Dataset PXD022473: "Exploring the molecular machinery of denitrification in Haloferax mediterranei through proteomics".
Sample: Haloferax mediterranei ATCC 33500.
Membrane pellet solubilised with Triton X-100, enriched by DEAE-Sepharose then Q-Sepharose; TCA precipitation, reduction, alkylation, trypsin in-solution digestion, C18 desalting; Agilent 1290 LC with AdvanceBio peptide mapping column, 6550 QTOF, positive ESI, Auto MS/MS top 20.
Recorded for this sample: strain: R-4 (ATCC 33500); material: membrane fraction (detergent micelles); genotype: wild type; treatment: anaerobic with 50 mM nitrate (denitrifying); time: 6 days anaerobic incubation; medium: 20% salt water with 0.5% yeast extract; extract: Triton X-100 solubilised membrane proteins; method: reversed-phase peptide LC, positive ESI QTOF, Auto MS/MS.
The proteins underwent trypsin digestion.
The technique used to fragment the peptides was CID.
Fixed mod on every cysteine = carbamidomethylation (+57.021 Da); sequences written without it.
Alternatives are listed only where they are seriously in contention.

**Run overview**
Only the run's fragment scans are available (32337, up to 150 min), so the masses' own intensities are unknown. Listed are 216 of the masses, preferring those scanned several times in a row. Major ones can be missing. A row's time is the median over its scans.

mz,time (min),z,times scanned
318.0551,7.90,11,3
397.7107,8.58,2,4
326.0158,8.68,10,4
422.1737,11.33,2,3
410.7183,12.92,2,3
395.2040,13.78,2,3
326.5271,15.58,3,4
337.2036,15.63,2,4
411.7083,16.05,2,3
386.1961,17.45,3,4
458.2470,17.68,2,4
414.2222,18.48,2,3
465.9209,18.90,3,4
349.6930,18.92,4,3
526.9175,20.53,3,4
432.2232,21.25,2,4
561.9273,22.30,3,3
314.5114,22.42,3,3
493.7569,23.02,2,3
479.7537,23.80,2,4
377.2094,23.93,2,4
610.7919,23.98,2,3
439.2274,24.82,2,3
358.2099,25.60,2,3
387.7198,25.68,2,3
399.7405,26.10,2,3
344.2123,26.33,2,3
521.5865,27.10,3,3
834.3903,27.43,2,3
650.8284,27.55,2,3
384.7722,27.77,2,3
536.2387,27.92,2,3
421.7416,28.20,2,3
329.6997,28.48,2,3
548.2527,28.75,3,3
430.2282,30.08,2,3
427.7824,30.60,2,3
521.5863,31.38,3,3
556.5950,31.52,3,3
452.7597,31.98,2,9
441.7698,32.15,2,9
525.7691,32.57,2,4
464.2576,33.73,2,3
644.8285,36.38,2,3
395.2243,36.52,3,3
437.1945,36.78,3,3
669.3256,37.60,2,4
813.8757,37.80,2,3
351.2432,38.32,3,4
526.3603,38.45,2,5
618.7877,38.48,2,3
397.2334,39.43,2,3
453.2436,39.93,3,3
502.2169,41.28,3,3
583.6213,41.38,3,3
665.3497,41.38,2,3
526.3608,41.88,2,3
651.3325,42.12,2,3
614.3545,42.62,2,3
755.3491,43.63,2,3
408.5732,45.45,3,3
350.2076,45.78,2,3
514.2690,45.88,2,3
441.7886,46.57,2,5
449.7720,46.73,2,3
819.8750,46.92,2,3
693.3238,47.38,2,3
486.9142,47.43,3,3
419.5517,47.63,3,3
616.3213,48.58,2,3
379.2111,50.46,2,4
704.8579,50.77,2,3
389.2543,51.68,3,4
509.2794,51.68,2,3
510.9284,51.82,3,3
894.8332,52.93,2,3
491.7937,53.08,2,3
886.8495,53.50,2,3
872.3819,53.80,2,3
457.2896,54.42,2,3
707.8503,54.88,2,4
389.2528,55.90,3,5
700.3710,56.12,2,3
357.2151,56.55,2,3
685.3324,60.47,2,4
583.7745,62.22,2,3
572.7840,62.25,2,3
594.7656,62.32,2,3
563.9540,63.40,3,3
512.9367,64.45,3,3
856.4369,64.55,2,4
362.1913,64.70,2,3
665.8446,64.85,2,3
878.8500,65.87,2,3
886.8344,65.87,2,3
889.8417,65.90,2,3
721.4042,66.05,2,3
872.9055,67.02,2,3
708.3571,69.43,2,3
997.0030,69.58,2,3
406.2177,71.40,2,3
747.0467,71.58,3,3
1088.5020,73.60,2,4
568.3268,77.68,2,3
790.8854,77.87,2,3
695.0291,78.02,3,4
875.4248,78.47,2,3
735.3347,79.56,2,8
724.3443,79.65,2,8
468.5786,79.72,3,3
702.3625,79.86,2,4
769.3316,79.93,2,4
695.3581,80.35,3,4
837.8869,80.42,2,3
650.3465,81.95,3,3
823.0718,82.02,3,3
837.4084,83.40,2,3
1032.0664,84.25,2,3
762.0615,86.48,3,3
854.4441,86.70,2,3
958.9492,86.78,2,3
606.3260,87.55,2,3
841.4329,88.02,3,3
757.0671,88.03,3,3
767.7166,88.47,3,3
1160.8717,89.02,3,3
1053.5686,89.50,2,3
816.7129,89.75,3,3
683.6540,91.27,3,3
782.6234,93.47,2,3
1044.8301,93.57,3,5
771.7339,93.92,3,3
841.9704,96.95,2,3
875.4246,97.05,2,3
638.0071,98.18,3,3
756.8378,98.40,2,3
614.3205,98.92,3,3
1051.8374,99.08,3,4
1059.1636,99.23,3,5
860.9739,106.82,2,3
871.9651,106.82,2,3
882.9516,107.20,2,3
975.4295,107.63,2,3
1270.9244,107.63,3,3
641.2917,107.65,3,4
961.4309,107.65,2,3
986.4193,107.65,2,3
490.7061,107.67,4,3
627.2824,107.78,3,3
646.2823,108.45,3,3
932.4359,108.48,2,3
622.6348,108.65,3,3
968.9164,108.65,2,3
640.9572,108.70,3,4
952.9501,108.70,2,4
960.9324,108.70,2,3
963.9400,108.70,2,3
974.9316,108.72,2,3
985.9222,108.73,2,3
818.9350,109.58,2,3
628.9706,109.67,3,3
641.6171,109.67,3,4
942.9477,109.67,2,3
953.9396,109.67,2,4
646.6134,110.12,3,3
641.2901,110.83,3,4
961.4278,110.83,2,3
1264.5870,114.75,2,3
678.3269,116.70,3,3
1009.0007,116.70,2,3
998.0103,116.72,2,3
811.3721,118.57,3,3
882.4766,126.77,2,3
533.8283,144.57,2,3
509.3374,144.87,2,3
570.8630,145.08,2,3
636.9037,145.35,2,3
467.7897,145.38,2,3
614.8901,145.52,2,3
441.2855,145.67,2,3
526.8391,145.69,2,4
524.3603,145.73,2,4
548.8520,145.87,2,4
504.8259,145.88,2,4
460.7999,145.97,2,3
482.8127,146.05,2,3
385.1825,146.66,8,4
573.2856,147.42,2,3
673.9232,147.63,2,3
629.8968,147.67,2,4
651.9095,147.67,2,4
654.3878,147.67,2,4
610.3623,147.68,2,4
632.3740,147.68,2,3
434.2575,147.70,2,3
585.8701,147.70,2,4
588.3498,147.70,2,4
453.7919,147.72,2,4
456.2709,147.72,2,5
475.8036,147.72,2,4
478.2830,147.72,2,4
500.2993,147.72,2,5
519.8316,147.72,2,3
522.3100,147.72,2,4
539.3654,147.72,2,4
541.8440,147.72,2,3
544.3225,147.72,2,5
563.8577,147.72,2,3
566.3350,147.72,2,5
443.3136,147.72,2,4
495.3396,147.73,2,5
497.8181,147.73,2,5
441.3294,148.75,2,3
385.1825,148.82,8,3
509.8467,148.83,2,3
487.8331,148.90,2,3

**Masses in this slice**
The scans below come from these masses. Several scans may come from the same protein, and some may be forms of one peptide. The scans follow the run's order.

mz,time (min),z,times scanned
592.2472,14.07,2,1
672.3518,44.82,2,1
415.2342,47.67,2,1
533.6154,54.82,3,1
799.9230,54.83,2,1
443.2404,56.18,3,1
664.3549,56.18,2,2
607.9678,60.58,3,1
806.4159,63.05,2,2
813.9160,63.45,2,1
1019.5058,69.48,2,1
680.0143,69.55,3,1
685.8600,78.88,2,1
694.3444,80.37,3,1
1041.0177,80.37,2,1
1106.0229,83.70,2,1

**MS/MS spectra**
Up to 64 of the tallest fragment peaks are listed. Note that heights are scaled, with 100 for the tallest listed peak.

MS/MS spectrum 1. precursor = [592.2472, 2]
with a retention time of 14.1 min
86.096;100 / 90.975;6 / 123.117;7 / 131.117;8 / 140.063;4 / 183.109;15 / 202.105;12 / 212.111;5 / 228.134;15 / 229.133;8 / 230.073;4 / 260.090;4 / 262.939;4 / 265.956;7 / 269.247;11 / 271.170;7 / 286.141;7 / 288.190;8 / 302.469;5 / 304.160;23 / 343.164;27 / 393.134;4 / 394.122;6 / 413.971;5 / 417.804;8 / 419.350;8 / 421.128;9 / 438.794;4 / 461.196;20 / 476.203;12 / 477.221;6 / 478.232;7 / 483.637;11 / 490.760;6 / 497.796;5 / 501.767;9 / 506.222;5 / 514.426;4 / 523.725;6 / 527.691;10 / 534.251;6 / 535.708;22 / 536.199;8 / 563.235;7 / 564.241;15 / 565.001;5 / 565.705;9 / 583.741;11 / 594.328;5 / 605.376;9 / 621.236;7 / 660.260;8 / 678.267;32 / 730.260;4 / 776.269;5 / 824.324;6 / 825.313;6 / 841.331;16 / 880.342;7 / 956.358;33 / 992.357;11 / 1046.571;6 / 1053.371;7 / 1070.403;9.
Ions assigned:
  304.160 y(2)
  476.203 y(4)
  563.235 y(5)
  678.267 y(6)
  841.331 y(7)
  956.358 y(8)
  1070.403 y(9)
  535.708 y(9)++
  228.134 b(2)
  343.164 b(3)
  506.222 b(4)
  880.342 b(8)
  660.260 y(6)-H2O
  1053.371 y(9)-NH3
  992.357 b(9)-NH3
  478.232 a(4)
  583.741 parent-NH3++
  260.090 internal-DSG
  394.122 internal-DYD
  86.096 imm. L/I
Proposed sequence: LNDYDSGDER (confident, 99%)

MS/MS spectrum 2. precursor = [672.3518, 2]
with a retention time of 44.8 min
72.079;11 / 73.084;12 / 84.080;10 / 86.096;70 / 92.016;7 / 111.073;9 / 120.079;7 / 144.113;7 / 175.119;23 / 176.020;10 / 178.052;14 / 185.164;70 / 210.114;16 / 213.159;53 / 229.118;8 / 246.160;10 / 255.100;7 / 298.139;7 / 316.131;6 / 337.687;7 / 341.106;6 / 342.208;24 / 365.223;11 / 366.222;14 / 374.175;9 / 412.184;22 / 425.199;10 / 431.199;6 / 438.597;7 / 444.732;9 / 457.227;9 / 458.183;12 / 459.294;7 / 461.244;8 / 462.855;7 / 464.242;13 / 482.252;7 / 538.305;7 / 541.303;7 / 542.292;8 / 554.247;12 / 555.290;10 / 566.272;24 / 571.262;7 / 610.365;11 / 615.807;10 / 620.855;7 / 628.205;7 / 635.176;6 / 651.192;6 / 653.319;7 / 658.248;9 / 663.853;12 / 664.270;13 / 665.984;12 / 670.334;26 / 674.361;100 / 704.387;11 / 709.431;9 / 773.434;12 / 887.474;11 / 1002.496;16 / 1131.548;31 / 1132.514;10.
Ions assigned:
  175.119 y(1)
  246.160 y(2)
  674.361 y(6)
  337.687 y(6)++
  773.434 y(7)
  887.474 y(8)
  1002.496 y(9)
  1131.548 y(10)
  566.272 y(10)++
  615.807 y(11)++
  213.159 b(2)
  342.208 b(3)
  457.227 b(4)
  571.262 b(5)
  670.334 b(6)
  610.365 y(6)-CH4SO
  709.431 y(7)-CH4SO
  554.247 b(5)-NH3
  653.319 b(6)-NH3
  185.164 a(2)
  663.853 parent-NH3++
  229.118 internal-VE
  316.131 internal-PM(ox)A
  458.183 internal-VEDN
  72.079 imm. V
  86.096 imm. L/I
Proposed sequence: IVEDNVPM(ox)AIAR (confident, 99%)

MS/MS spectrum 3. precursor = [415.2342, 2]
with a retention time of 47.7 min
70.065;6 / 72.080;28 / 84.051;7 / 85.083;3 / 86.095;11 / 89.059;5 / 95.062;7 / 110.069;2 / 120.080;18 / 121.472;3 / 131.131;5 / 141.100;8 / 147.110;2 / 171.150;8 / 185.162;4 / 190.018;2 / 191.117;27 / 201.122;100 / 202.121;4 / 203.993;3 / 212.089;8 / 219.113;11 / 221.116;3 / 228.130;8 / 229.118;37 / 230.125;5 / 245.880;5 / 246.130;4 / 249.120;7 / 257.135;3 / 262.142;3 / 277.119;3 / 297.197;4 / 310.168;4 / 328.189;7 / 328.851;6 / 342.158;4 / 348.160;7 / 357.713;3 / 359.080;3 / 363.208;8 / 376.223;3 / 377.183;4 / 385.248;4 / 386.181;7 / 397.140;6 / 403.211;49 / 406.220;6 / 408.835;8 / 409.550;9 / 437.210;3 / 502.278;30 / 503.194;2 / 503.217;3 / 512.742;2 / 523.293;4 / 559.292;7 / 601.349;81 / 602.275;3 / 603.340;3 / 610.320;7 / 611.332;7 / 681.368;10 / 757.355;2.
Ions assigned:
  403.211 y(3)
  502.278 y(4)
  601.349 y(5)
  357.713 y(6)++
  229.118 b(2)
  328.189 b(3)
  386.181 y(3)-NH3
  201.122 a(2)
  70.065 imm. P
  72.080 imm. V
  86.095 imm. L/I
Proposed sequence: DIVVPMR (probable, 85%)

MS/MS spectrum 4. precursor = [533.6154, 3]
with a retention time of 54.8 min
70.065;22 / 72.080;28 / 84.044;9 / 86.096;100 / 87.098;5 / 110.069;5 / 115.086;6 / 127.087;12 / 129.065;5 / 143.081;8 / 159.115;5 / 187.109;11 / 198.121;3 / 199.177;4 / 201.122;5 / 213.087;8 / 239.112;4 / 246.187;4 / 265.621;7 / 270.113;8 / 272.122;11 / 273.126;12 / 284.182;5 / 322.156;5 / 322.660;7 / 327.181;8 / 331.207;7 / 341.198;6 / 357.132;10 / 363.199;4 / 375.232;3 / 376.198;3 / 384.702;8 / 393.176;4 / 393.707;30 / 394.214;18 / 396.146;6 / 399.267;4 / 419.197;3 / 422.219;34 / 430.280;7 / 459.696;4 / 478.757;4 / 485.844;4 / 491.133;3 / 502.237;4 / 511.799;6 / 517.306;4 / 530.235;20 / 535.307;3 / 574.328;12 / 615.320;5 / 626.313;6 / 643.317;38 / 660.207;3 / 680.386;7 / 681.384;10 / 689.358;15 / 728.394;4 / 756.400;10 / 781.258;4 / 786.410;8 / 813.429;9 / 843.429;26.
Ions assigned:
  331.207 y(3)
  430.280 y(4)
  517.306 y(5)
  574.328 y(6)
  689.358 y(7)
  786.410 y(8)
  393.707 y(8)++
  843.429 y(9)
  422.219 y(9)++
  478.757 y(10)++
  535.307 y(11)++
  239.112 b(2)
  530.235 b(4)
  265.621 b(4)++
  643.317 b(5)
  756.400 b(6)
  813.429 b(7)
  384.702 y(8)-H2O++
  502.237 a(4)
  615.320 a(5)
  187.109 internal-SV
  213.087 internal-PD
  393.176 internal-TYQ
  70.065 imm. P
  72.080 imm. V
  84.044 imm. Q-NH3
  86.096 imm. L/I
  110.069 imm. H
  87.098 imm. L/I isotope
Proposed sequence: HTYQLLGPDGSVVGR (confident, 99%)

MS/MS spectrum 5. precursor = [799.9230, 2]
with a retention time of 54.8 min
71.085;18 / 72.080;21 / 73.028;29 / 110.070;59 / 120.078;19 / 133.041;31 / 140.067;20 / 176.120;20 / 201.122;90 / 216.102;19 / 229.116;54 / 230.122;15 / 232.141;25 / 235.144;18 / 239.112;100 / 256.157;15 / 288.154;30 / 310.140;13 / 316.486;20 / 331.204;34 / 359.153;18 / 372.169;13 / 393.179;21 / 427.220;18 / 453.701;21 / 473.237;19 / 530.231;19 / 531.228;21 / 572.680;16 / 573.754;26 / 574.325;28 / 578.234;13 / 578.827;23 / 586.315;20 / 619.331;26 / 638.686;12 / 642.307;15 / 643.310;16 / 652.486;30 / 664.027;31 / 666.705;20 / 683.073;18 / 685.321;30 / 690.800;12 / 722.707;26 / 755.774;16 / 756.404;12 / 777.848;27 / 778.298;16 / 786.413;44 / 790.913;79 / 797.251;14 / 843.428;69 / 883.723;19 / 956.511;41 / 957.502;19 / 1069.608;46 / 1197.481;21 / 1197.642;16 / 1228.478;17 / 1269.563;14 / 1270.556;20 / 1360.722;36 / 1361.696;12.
The same neutral mass as scan 4, in a different charge state and at about the same time. Recurring here: that scan's b(2), b(4), b(5), b(6), y(3), y(6), y(8) and y(9).
Ions assigned:
  232.141 y(2)
  331.204 y(3)
  574.325 y(6)
  786.413 y(8)
  843.428 y(9)
  956.511 y(10)
  1069.608 y(11)
  1197.642 y(12)
  1360.722 y(13)
  239.112 b(2)
  530.231 b(4)
  643.310 b(5)
  756.404 b(6)
  790.913 parent-H2O++
  359.153 internal-DGSV
  72.080 imm. V
  110.070 imm. H
Proposed sequence: HTYQLLGPDGSVVGR (confident, 99%)

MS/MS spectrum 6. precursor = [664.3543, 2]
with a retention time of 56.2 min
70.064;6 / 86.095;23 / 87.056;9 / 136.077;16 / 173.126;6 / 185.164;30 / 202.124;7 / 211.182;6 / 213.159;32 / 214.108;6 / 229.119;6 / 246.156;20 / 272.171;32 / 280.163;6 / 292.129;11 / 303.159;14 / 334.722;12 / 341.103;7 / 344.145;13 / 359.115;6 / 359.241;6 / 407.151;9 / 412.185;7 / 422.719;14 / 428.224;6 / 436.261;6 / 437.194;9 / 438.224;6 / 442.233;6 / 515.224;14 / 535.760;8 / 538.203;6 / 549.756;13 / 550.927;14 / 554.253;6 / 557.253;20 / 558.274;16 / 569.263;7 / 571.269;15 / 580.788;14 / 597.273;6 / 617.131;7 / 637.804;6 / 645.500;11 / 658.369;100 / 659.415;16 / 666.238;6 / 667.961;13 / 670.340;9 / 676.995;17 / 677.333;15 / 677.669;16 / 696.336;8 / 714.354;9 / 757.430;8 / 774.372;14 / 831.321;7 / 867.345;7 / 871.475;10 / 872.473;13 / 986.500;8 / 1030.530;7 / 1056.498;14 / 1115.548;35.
Compared with scan 2, the neutral mass is about 16.00 Da lighter. Recurring here: that scan's b(2), b(5), b(6) and y(2). Shifted by that mass: scan 2's y(6) to 658.369, y(7) to 757.430, y(8) to 871.475, y(9) to 986.500, y(10) to 1115.548.
Ions assigned:
  246.156 y(2)
  359.241 y(3)
  658.369 y(6)
  757.430 y(7)
  871.475 y(8)
  986.500 y(9)
  1115.548 y(10)
  558.274 y(10)++
  213.159 b(2)
  571.269 b(5)
  670.340 b(6)
  549.756 y(10)-NH3++
  554.253 b(5)-NH3
  185.164 a(2)
  229.119 internal-VE
  344.145 internal-VED
  70.064 imm. P
  86.095 imm. L/I
  87.056 imm. N
Proposed sequence: IVEDNVPMAIAR (confident, 99%)

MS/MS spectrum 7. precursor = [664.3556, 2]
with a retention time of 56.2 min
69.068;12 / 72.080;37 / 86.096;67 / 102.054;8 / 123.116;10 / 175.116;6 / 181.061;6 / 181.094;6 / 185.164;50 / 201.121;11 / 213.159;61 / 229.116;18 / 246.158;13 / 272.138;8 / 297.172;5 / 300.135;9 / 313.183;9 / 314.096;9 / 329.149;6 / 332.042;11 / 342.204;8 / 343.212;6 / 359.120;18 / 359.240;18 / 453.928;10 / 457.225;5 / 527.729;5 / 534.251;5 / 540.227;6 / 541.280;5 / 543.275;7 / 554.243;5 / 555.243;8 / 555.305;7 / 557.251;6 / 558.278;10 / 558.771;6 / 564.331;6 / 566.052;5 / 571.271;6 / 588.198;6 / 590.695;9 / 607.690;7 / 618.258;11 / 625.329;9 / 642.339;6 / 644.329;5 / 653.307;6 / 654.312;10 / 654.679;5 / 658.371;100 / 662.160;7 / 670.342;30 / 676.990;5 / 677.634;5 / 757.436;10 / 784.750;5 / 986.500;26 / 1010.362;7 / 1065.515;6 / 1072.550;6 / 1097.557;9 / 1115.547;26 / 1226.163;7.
The same precursor as scan 6 and at about the same time. Shared peaks include that scan's b(6), y(2), y(3), y(6), y(7), y(9), y(10) and y(10)++.
Ions assigned:
  175.116 y(1)
  246.158 y(2)
  359.240 y(3)
  658.371 y(6)
  757.436 y(7)
  986.500 y(9)
  1115.547 y(10)
  558.278 y(10)++
  213.159 b(2)
  342.204 b(3)
  457.225 b(4)
  571.271 b(5)
  670.342 b(6)
  1097.557 y(10)-H2O
  554.243 b(5)-NH3
  653.307 b(6)-NH3
  1065.515 b(10)-NH3
  185.164 a(2)
  543.275 a(5)
  201.121 internal-VE-CO
  229.116 internal-VE
  300.135 internal-PMA
  359.120 internal-EDN
  72.080 imm. V
  86.096 imm. L/I
  102.054 imm. E
Proposed sequence: IVEDNVPMAIAR (confident, 99%)

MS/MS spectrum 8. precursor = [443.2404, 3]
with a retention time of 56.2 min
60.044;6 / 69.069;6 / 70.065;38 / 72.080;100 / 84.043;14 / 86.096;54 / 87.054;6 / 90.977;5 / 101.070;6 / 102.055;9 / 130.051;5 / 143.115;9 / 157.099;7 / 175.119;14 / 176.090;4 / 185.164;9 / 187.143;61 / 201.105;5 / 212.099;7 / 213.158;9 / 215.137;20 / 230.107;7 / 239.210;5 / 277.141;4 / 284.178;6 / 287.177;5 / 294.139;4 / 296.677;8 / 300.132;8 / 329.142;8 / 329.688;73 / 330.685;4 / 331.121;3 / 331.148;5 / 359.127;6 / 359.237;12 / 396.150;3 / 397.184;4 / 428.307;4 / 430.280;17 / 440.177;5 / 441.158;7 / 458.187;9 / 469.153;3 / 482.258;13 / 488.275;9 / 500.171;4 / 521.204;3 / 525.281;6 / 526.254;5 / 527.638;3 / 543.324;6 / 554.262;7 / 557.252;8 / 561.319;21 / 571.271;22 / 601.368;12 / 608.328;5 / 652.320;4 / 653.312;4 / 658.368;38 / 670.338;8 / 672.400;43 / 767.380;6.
The same neutral mass as scan 7, in a different charge state and at about the same time. Recurring here: scan 7's b(2), b(5), b(6), y(1), y(3) and y(6).
Ions assigned:
  175.119 y(1)
  359.237 y(3)
  430.280 y(4)
  561.319 y(5)
  658.368 y(6)
  329.688 y(6)++
  213.158 b(2)
  571.271 b(5)
  670.338 b(6)
  767.380 b(7)
  652.320 b(6)-H2O
  653.312 b(6)-NH3
  185.164 a(2)
  329.142 internal-DNV
  458.187 internal-VEDN
  70.065 imm. P
  72.080 imm. V
  84.043 imm. E-H2O
  86.096 imm. L/I
  87.054 imm. N
  102.055 imm. E
Proposed sequence: IVEDNVPMAIAR (confident, 99%)

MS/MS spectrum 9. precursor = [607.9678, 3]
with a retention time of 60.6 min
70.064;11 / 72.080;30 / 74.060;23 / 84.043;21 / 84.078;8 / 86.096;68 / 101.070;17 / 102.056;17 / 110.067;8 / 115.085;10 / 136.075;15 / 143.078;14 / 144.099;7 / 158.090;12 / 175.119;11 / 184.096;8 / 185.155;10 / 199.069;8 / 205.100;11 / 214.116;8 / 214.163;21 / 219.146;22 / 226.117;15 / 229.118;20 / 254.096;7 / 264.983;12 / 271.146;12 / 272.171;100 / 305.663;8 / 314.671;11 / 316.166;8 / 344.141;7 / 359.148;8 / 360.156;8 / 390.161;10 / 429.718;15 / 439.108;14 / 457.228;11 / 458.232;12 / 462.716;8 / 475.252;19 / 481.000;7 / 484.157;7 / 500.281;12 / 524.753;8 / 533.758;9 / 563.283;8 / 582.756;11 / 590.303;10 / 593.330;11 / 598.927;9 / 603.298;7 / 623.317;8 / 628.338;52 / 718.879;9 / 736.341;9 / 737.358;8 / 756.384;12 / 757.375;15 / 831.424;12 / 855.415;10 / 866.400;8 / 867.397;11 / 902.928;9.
Ions assigned:
  175.119 y(1)
  272.171 y(2)
  500.281 y(4)
  628.338 y(5)
  314.671 y(5)++
  757.375 y(6)
  429.718 y(7)++
  736.341 b(6)
  158.090 y(1)-NH3
  305.663 y(5)-H2O++
  226.117 b(2)-H2O
  390.161 b(3)-NH3
  831.424 b(7)-H2O
  524.753 b(9)-NH3++
  229.118 internal-ID
  344.141 internal-DID
  457.228 internal-IDID
  70.064 imm. P
  74.060 imm. T
  84.043 imm. E-H2O
  86.096 imm. L/I
  101.070 imm. Q
  136.075 imm. Y
Proposed sequence: DKYTIDIDTEQIDPR (confident, 99%)

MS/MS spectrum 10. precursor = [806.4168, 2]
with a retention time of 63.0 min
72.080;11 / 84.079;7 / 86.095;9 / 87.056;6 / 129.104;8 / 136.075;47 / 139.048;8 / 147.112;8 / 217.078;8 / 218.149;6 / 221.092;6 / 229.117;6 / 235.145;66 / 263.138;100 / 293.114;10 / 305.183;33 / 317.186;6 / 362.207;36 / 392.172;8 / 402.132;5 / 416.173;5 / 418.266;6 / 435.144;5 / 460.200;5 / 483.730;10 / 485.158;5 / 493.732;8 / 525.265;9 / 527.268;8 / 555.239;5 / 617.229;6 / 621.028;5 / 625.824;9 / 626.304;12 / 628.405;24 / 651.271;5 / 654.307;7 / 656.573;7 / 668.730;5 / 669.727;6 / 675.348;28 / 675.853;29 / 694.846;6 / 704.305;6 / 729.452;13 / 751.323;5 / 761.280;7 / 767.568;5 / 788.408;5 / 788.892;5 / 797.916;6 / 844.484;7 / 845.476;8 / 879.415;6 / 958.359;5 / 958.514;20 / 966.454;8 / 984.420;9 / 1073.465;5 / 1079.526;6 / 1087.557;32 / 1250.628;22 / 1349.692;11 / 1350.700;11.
Ions assigned:
  147.112 y(1)
  218.149 y(2)
  305.183 y(3)
  418.266 y(4)
  628.405 y(6)
  729.452 y(7)
  844.484 y(8)
  958.514 y(9)
  1087.557 y(10)
  1250.628 y(11)
  625.824 y(11)++
  1349.692 y(12)
  675.348 y(12)++
  263.138 b(2)
  362.207 b(3)
  525.265 b(4)
  654.307 b(5)
  984.420 b(8)
  751.323 b(6)-NH3
  235.145 a(2)
  797.916 parent-NH3++
  293.114 internal-YE
  72.080 imm. V
  86.095 imm. L/I
  87.056 imm. N
  136.075 imm. Y
  675.853 y(12)++ isotope
  1350.700 y(12) isotope
Proposed sequence: YVVYENDTPILSAK (confident, 99%)

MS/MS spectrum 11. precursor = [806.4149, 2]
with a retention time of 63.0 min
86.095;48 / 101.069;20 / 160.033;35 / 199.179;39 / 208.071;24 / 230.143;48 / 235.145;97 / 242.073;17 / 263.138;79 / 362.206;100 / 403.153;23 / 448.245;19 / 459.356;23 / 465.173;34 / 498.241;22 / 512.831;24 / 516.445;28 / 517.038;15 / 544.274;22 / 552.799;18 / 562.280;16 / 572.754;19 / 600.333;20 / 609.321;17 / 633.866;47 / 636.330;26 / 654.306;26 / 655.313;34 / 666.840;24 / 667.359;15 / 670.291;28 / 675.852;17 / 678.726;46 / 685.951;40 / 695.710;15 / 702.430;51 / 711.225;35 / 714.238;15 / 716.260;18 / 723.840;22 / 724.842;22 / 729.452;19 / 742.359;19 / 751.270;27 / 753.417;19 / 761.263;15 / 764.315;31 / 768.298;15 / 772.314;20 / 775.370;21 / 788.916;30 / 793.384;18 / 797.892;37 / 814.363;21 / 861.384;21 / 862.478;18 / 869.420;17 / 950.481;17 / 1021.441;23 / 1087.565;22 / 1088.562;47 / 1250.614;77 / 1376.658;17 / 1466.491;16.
The same precursor as scan 10 and at about the same time. Shared peaks include scan 10's b(2), b(3), b(5), y(7), y(10) and y(11).
Ions assigned:
  729.452 y(7)
  1087.565 y(10)
  1250.614 y(11)
  263.138 b(2)
  362.206 b(3)
  654.306 b(5)
  666.840 y(12)-NH3++
  1376.658 b(12)-H2O
  235.145 a(2)
  797.892 parent-NH3++
  86.095 imm. L/I
Proposed sequence: YVVYENDTPILSAK (probable, 90%)

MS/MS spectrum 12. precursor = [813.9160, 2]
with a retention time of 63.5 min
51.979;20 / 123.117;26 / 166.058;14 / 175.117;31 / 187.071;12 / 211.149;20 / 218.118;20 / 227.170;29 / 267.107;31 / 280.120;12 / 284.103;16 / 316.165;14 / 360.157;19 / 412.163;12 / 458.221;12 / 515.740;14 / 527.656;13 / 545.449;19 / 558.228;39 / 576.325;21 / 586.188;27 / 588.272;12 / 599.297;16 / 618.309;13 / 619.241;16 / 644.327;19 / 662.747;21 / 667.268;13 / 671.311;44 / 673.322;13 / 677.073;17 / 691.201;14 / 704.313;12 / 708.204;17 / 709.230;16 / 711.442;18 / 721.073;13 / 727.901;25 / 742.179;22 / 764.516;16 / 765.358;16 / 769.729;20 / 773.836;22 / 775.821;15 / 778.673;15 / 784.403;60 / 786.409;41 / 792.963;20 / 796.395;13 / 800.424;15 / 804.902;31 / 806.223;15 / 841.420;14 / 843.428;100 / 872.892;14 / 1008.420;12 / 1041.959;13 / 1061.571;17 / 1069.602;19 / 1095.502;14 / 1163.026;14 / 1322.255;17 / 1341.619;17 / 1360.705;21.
Ions assigned:
  175.117 y(1)
  786.409 y(8)
  843.428 y(9)
  1069.602 y(11)
  1360.705 y(13)
  267.107 b(2)
  558.228 b(4)
  671.311 b(5)
  784.403 b(6)
  841.420 b(7)
  412.163 b(3)-H2O
  804.902 parent-H2O++
Proposed sequence: (fo)-HTYQLLGPDGSVVGR (unlikely, 35%)

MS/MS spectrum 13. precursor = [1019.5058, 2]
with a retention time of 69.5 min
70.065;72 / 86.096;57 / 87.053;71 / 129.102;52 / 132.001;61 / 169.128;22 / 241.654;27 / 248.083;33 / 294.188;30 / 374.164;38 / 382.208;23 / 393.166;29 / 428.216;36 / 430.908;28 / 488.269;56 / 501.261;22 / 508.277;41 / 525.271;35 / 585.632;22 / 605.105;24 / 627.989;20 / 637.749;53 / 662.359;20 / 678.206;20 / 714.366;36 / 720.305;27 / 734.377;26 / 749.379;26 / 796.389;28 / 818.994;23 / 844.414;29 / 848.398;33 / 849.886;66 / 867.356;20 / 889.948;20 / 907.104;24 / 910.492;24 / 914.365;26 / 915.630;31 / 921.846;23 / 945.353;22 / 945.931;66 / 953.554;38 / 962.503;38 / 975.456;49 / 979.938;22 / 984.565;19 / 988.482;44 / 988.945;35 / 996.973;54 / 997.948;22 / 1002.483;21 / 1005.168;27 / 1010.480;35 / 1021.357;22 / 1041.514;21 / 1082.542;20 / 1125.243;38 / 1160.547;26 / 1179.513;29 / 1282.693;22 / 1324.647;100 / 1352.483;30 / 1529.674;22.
Ions assigned:
  1324.647 y(12)
  428.216 b(4)
  714.366 b(7)
  910.492 b(9)
  889.948 y(17)-NH3++
  70.065 imm. P
  86.096 imm. L/I
Proposed sequence: IENATGKPVGSIDEAFSFR (possible, 60%)

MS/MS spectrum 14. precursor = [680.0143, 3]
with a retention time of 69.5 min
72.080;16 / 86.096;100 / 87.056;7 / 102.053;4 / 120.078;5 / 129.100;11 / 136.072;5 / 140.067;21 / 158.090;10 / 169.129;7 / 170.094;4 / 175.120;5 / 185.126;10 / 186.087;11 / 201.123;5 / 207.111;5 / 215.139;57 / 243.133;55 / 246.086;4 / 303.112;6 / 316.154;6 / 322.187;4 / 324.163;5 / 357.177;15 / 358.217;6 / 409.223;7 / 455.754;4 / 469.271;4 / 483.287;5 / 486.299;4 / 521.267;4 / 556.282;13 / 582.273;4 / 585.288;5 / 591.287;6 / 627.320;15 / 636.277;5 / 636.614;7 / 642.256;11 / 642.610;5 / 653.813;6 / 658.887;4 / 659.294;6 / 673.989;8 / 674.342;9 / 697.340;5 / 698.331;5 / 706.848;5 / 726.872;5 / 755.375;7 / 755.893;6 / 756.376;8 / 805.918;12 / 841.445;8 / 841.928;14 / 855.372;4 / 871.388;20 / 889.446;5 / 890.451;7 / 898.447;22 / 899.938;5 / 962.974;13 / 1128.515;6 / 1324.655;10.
Ions assigned:
  175.120 y(1)
  322.187 y(2)
  409.223 y(3)
  556.282 y(4)
  627.320 y(5)
  756.376 y(6)
  871.388 y(7)
  1128.515 y(10)
  1324.655 y(12)
  726.872 y(13)++
  755.375 y(14)++
  805.918 y(15)++
  841.445 y(16)++
  898.447 y(17)++
  962.974 y(18)++
  243.133 b(2)
  357.177 b(3)
  455.754 b(9)++
  158.090 y(1)-NH3
  653.813 y(12)-H2O++
  889.446 y(17)-H2O++
  697.340 b(7)-NH3
  215.139 a(2)
  674.342 parent-NH3+++
  186.087 internal-NA
  201.123 internal-SI
  72.080 imm. V
  86.096 imm. L/I
  87.056 imm. N
  102.053 imm. E
  120.078 imm. F
Proposed sequence: IENATGKPVGSIDEAFSFR (confident, 99%)

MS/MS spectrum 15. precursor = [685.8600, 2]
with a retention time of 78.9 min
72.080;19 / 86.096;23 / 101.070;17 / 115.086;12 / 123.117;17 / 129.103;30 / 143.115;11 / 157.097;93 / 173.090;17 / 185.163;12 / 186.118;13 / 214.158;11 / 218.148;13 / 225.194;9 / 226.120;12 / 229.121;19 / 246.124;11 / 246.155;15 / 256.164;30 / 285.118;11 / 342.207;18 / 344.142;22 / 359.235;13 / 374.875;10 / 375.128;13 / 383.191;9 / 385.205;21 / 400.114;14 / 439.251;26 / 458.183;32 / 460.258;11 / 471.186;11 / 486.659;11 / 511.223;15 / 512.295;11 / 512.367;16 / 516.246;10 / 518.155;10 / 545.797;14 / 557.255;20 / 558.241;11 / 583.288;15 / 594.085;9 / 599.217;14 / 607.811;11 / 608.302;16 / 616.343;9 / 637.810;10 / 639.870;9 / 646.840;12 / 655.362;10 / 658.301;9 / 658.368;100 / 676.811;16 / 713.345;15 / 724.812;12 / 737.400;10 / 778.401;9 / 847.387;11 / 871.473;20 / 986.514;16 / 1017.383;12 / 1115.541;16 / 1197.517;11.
Compared with scan 8, this peptide measures about 43.01 Da heavier. The peaks in common include scan 8's y(3) and y(6). Shifted by that mass: scan 8's b(2) to 256.164, b(6) to 713.345.
Ions assigned:
  246.155 y(2)
  359.235 y(3)
  658.368 y(6)
  871.473 y(8)
  986.514 y(9)
  1115.541 y(10)
  607.811 y(11)++
  157.097 b(1)
  256.164 b(2)
  385.205 b(3)
  713.345 b(6)
  129.103 a(1)
  344.142 internal-VED
  458.183 internal-VEDN
  72.080 imm. V
  86.096 imm. L/I
Proposed sequence: (carb)-IVEDNVPMAIAR (probable, 90%)

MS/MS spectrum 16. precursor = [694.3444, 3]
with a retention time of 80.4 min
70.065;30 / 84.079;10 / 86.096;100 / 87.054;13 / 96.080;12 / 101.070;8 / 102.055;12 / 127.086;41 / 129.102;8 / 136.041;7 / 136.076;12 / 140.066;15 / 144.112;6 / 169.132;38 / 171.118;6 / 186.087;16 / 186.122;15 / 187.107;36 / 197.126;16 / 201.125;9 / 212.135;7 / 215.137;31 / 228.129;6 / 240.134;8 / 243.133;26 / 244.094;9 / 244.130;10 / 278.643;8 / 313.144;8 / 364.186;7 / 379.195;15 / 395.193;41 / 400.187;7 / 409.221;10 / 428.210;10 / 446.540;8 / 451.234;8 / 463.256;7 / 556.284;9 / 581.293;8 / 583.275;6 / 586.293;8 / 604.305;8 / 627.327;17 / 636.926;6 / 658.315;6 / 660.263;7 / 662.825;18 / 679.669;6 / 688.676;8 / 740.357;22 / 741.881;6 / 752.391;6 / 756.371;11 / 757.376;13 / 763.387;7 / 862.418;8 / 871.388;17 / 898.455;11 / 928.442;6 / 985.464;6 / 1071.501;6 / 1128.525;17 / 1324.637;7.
Compared with scan 14, the neutral mass is about 42.99 Da heavier. Recurring here: that scan's b(2), y(3), y(4), y(5), y(6), y(7), y(10) and y(12).
Ions assigned:
  409.221 y(3)
  556.284 y(4)
  278.643 y(4)++
  627.327 y(5)
  756.371 y(6)
  871.388 y(7)
  1071.501 y(9)
  1128.525 y(10)
  1324.637 y(12)
  662.825 y(12)++
  243.133 b(2)
  428.210 b(4)
  586.293 b(6)
  757.376 b(7)
  379.195 b(7)++
  763.387 b(15)++
  740.357 b(7)-NH3
  215.137 a(2)
  688.676 parent-NH3+++
  169.132 internal-PV-CO
  186.087 internal-NA
  197.126 internal-PV
  244.094 internal-EN
  70.065 imm. P
  86.096 imm. L/I
  87.054 imm. N
  102.055 imm. E
Proposed sequence: IENATGK(carb)PVGSIDEAFSFR (probable, 90%)

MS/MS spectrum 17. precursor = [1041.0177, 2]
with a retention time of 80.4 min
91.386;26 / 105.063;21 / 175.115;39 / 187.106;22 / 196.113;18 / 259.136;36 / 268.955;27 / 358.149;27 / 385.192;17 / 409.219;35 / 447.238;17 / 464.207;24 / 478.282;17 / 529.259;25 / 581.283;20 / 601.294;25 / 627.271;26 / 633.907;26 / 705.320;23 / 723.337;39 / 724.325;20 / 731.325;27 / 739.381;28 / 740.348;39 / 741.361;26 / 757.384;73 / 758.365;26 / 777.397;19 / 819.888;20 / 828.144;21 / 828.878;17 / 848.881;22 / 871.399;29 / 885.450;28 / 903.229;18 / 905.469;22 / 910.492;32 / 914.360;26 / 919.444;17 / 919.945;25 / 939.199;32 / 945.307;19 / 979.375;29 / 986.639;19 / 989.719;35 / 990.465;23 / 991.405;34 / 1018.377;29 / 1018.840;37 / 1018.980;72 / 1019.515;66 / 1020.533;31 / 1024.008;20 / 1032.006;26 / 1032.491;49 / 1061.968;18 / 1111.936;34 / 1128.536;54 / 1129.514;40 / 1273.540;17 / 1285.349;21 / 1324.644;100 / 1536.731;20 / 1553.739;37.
Ions assigned:
  409.219 y(3)
  871.399 y(7)
  1128.536 y(10)
  1324.644 y(12)
  919.945 y(17)++
  529.259 b(5)
  757.384 b(7)
  739.381 b(7)-H2O
  740.348 b(7)-NH3
  1032.006 parent-H2O++
  1032.491 parent-NH3++
Proposed sequence: IENATGK(carb)PVGSIDEAFSFR (possible, 40%)

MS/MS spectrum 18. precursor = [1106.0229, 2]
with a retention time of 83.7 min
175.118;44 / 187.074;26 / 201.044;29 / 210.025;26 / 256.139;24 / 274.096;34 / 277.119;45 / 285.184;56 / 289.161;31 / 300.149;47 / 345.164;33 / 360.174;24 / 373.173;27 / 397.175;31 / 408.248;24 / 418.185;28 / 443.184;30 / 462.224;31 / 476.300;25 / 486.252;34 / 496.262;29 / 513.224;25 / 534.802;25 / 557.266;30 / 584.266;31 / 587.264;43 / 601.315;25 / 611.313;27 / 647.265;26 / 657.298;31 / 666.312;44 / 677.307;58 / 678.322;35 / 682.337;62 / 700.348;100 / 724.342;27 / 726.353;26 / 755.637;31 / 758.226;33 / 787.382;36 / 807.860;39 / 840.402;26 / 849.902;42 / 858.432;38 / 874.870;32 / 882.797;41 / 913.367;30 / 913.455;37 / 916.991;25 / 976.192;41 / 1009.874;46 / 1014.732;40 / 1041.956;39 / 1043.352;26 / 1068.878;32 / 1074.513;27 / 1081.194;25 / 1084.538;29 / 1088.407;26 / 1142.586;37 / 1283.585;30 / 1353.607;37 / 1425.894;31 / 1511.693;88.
Ions assigned:
  175.118 y(1)
  462.224 y(4)
  1353.607 y(12)
  677.307 y(12)++
  1511.693 y(14)
  187.074 b(2)
  373.173 b(4)
  486.252 b(5)
  700.348 b(7)
  787.382 b(8)
  858.432 b(9)
  682.337 b(7)-H2O
  840.402 b(9)-H2O
  1074.513 b(11)-H2O
Proposed sequence: ADSVLDVSAAYDIVDSQTGER (probable, 90%)

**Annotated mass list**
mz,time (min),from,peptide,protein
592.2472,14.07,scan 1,LNDYDSGDER,Uncharacterized protein (I3R5Y6)
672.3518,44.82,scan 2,IVEDNVPM(ox)AIAR,Uncharacterized protein (I3R5Y6)
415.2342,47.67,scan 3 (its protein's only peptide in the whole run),DIVVPMR,DUF7315 domain-containing protein (I3R2S2) (rests on one peptide)
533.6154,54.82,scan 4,HTYQLLGPDGSVVGR,Uncharacterized protein (I3R5Y6)
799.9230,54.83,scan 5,HTYQLLGPDGSVVGR,Uncharacterized protein (I3R5Y6)
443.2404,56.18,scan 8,IVEDNVPMAIAR,Uncharacterized protein (I3R5Y6)
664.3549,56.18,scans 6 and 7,IVEDNVPMAIAR,Uncharacterized protein (I3R5Y6)
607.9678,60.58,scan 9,DKYTIDIDTEQIDPR,Uncharacterized protein (I3R5Y6)
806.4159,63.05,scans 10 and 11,YVVYENDTPILSAK,Uncharacterized protein (I3R5Y6)
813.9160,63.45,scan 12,(fo)-HTYQLLGPDGSVVGR (only a guess),"Uncharacterized protein (I3R5Y6), if the peptide is right"
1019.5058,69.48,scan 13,IENATGKPVGSIDEAFSFR (uncertain),"Uncharacterized protein (I3R5Y6), if the peptide is right"
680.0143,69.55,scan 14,IENATGKPVGSIDEAFSFR,Uncharacterized protein (I3R5Y6)
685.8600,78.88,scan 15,(carb)-IVEDNVPMAIAR,Uncharacterized protein (I3R5Y6)
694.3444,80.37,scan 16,IENATGK(carb)PVGSIDEAFSFR,Uncharacterized protein (I3R5Y6)
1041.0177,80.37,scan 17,IENATGK(carb)PVGSIDEAFSFR (only a guess),"Uncharacterized protein (I3R5Y6), if the peptide is right"
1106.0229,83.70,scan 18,ADSVLDVSAAYDIVDSQTGER,Uncharacterized protein (I3R5Y6)

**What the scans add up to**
- Scans 1, 2, 4, 5, 6, 7, 8, 9, 10, 11, 14, 15, 16 and 18: 7 peptides of Uncharacterized protein (HFX_1950, I3R5Y6). These scans cover residues 19-32, 44-53, 58-78, 92-118 and 131-164 of its 179 residues. Scans 12, 13 and 17 may belong here too.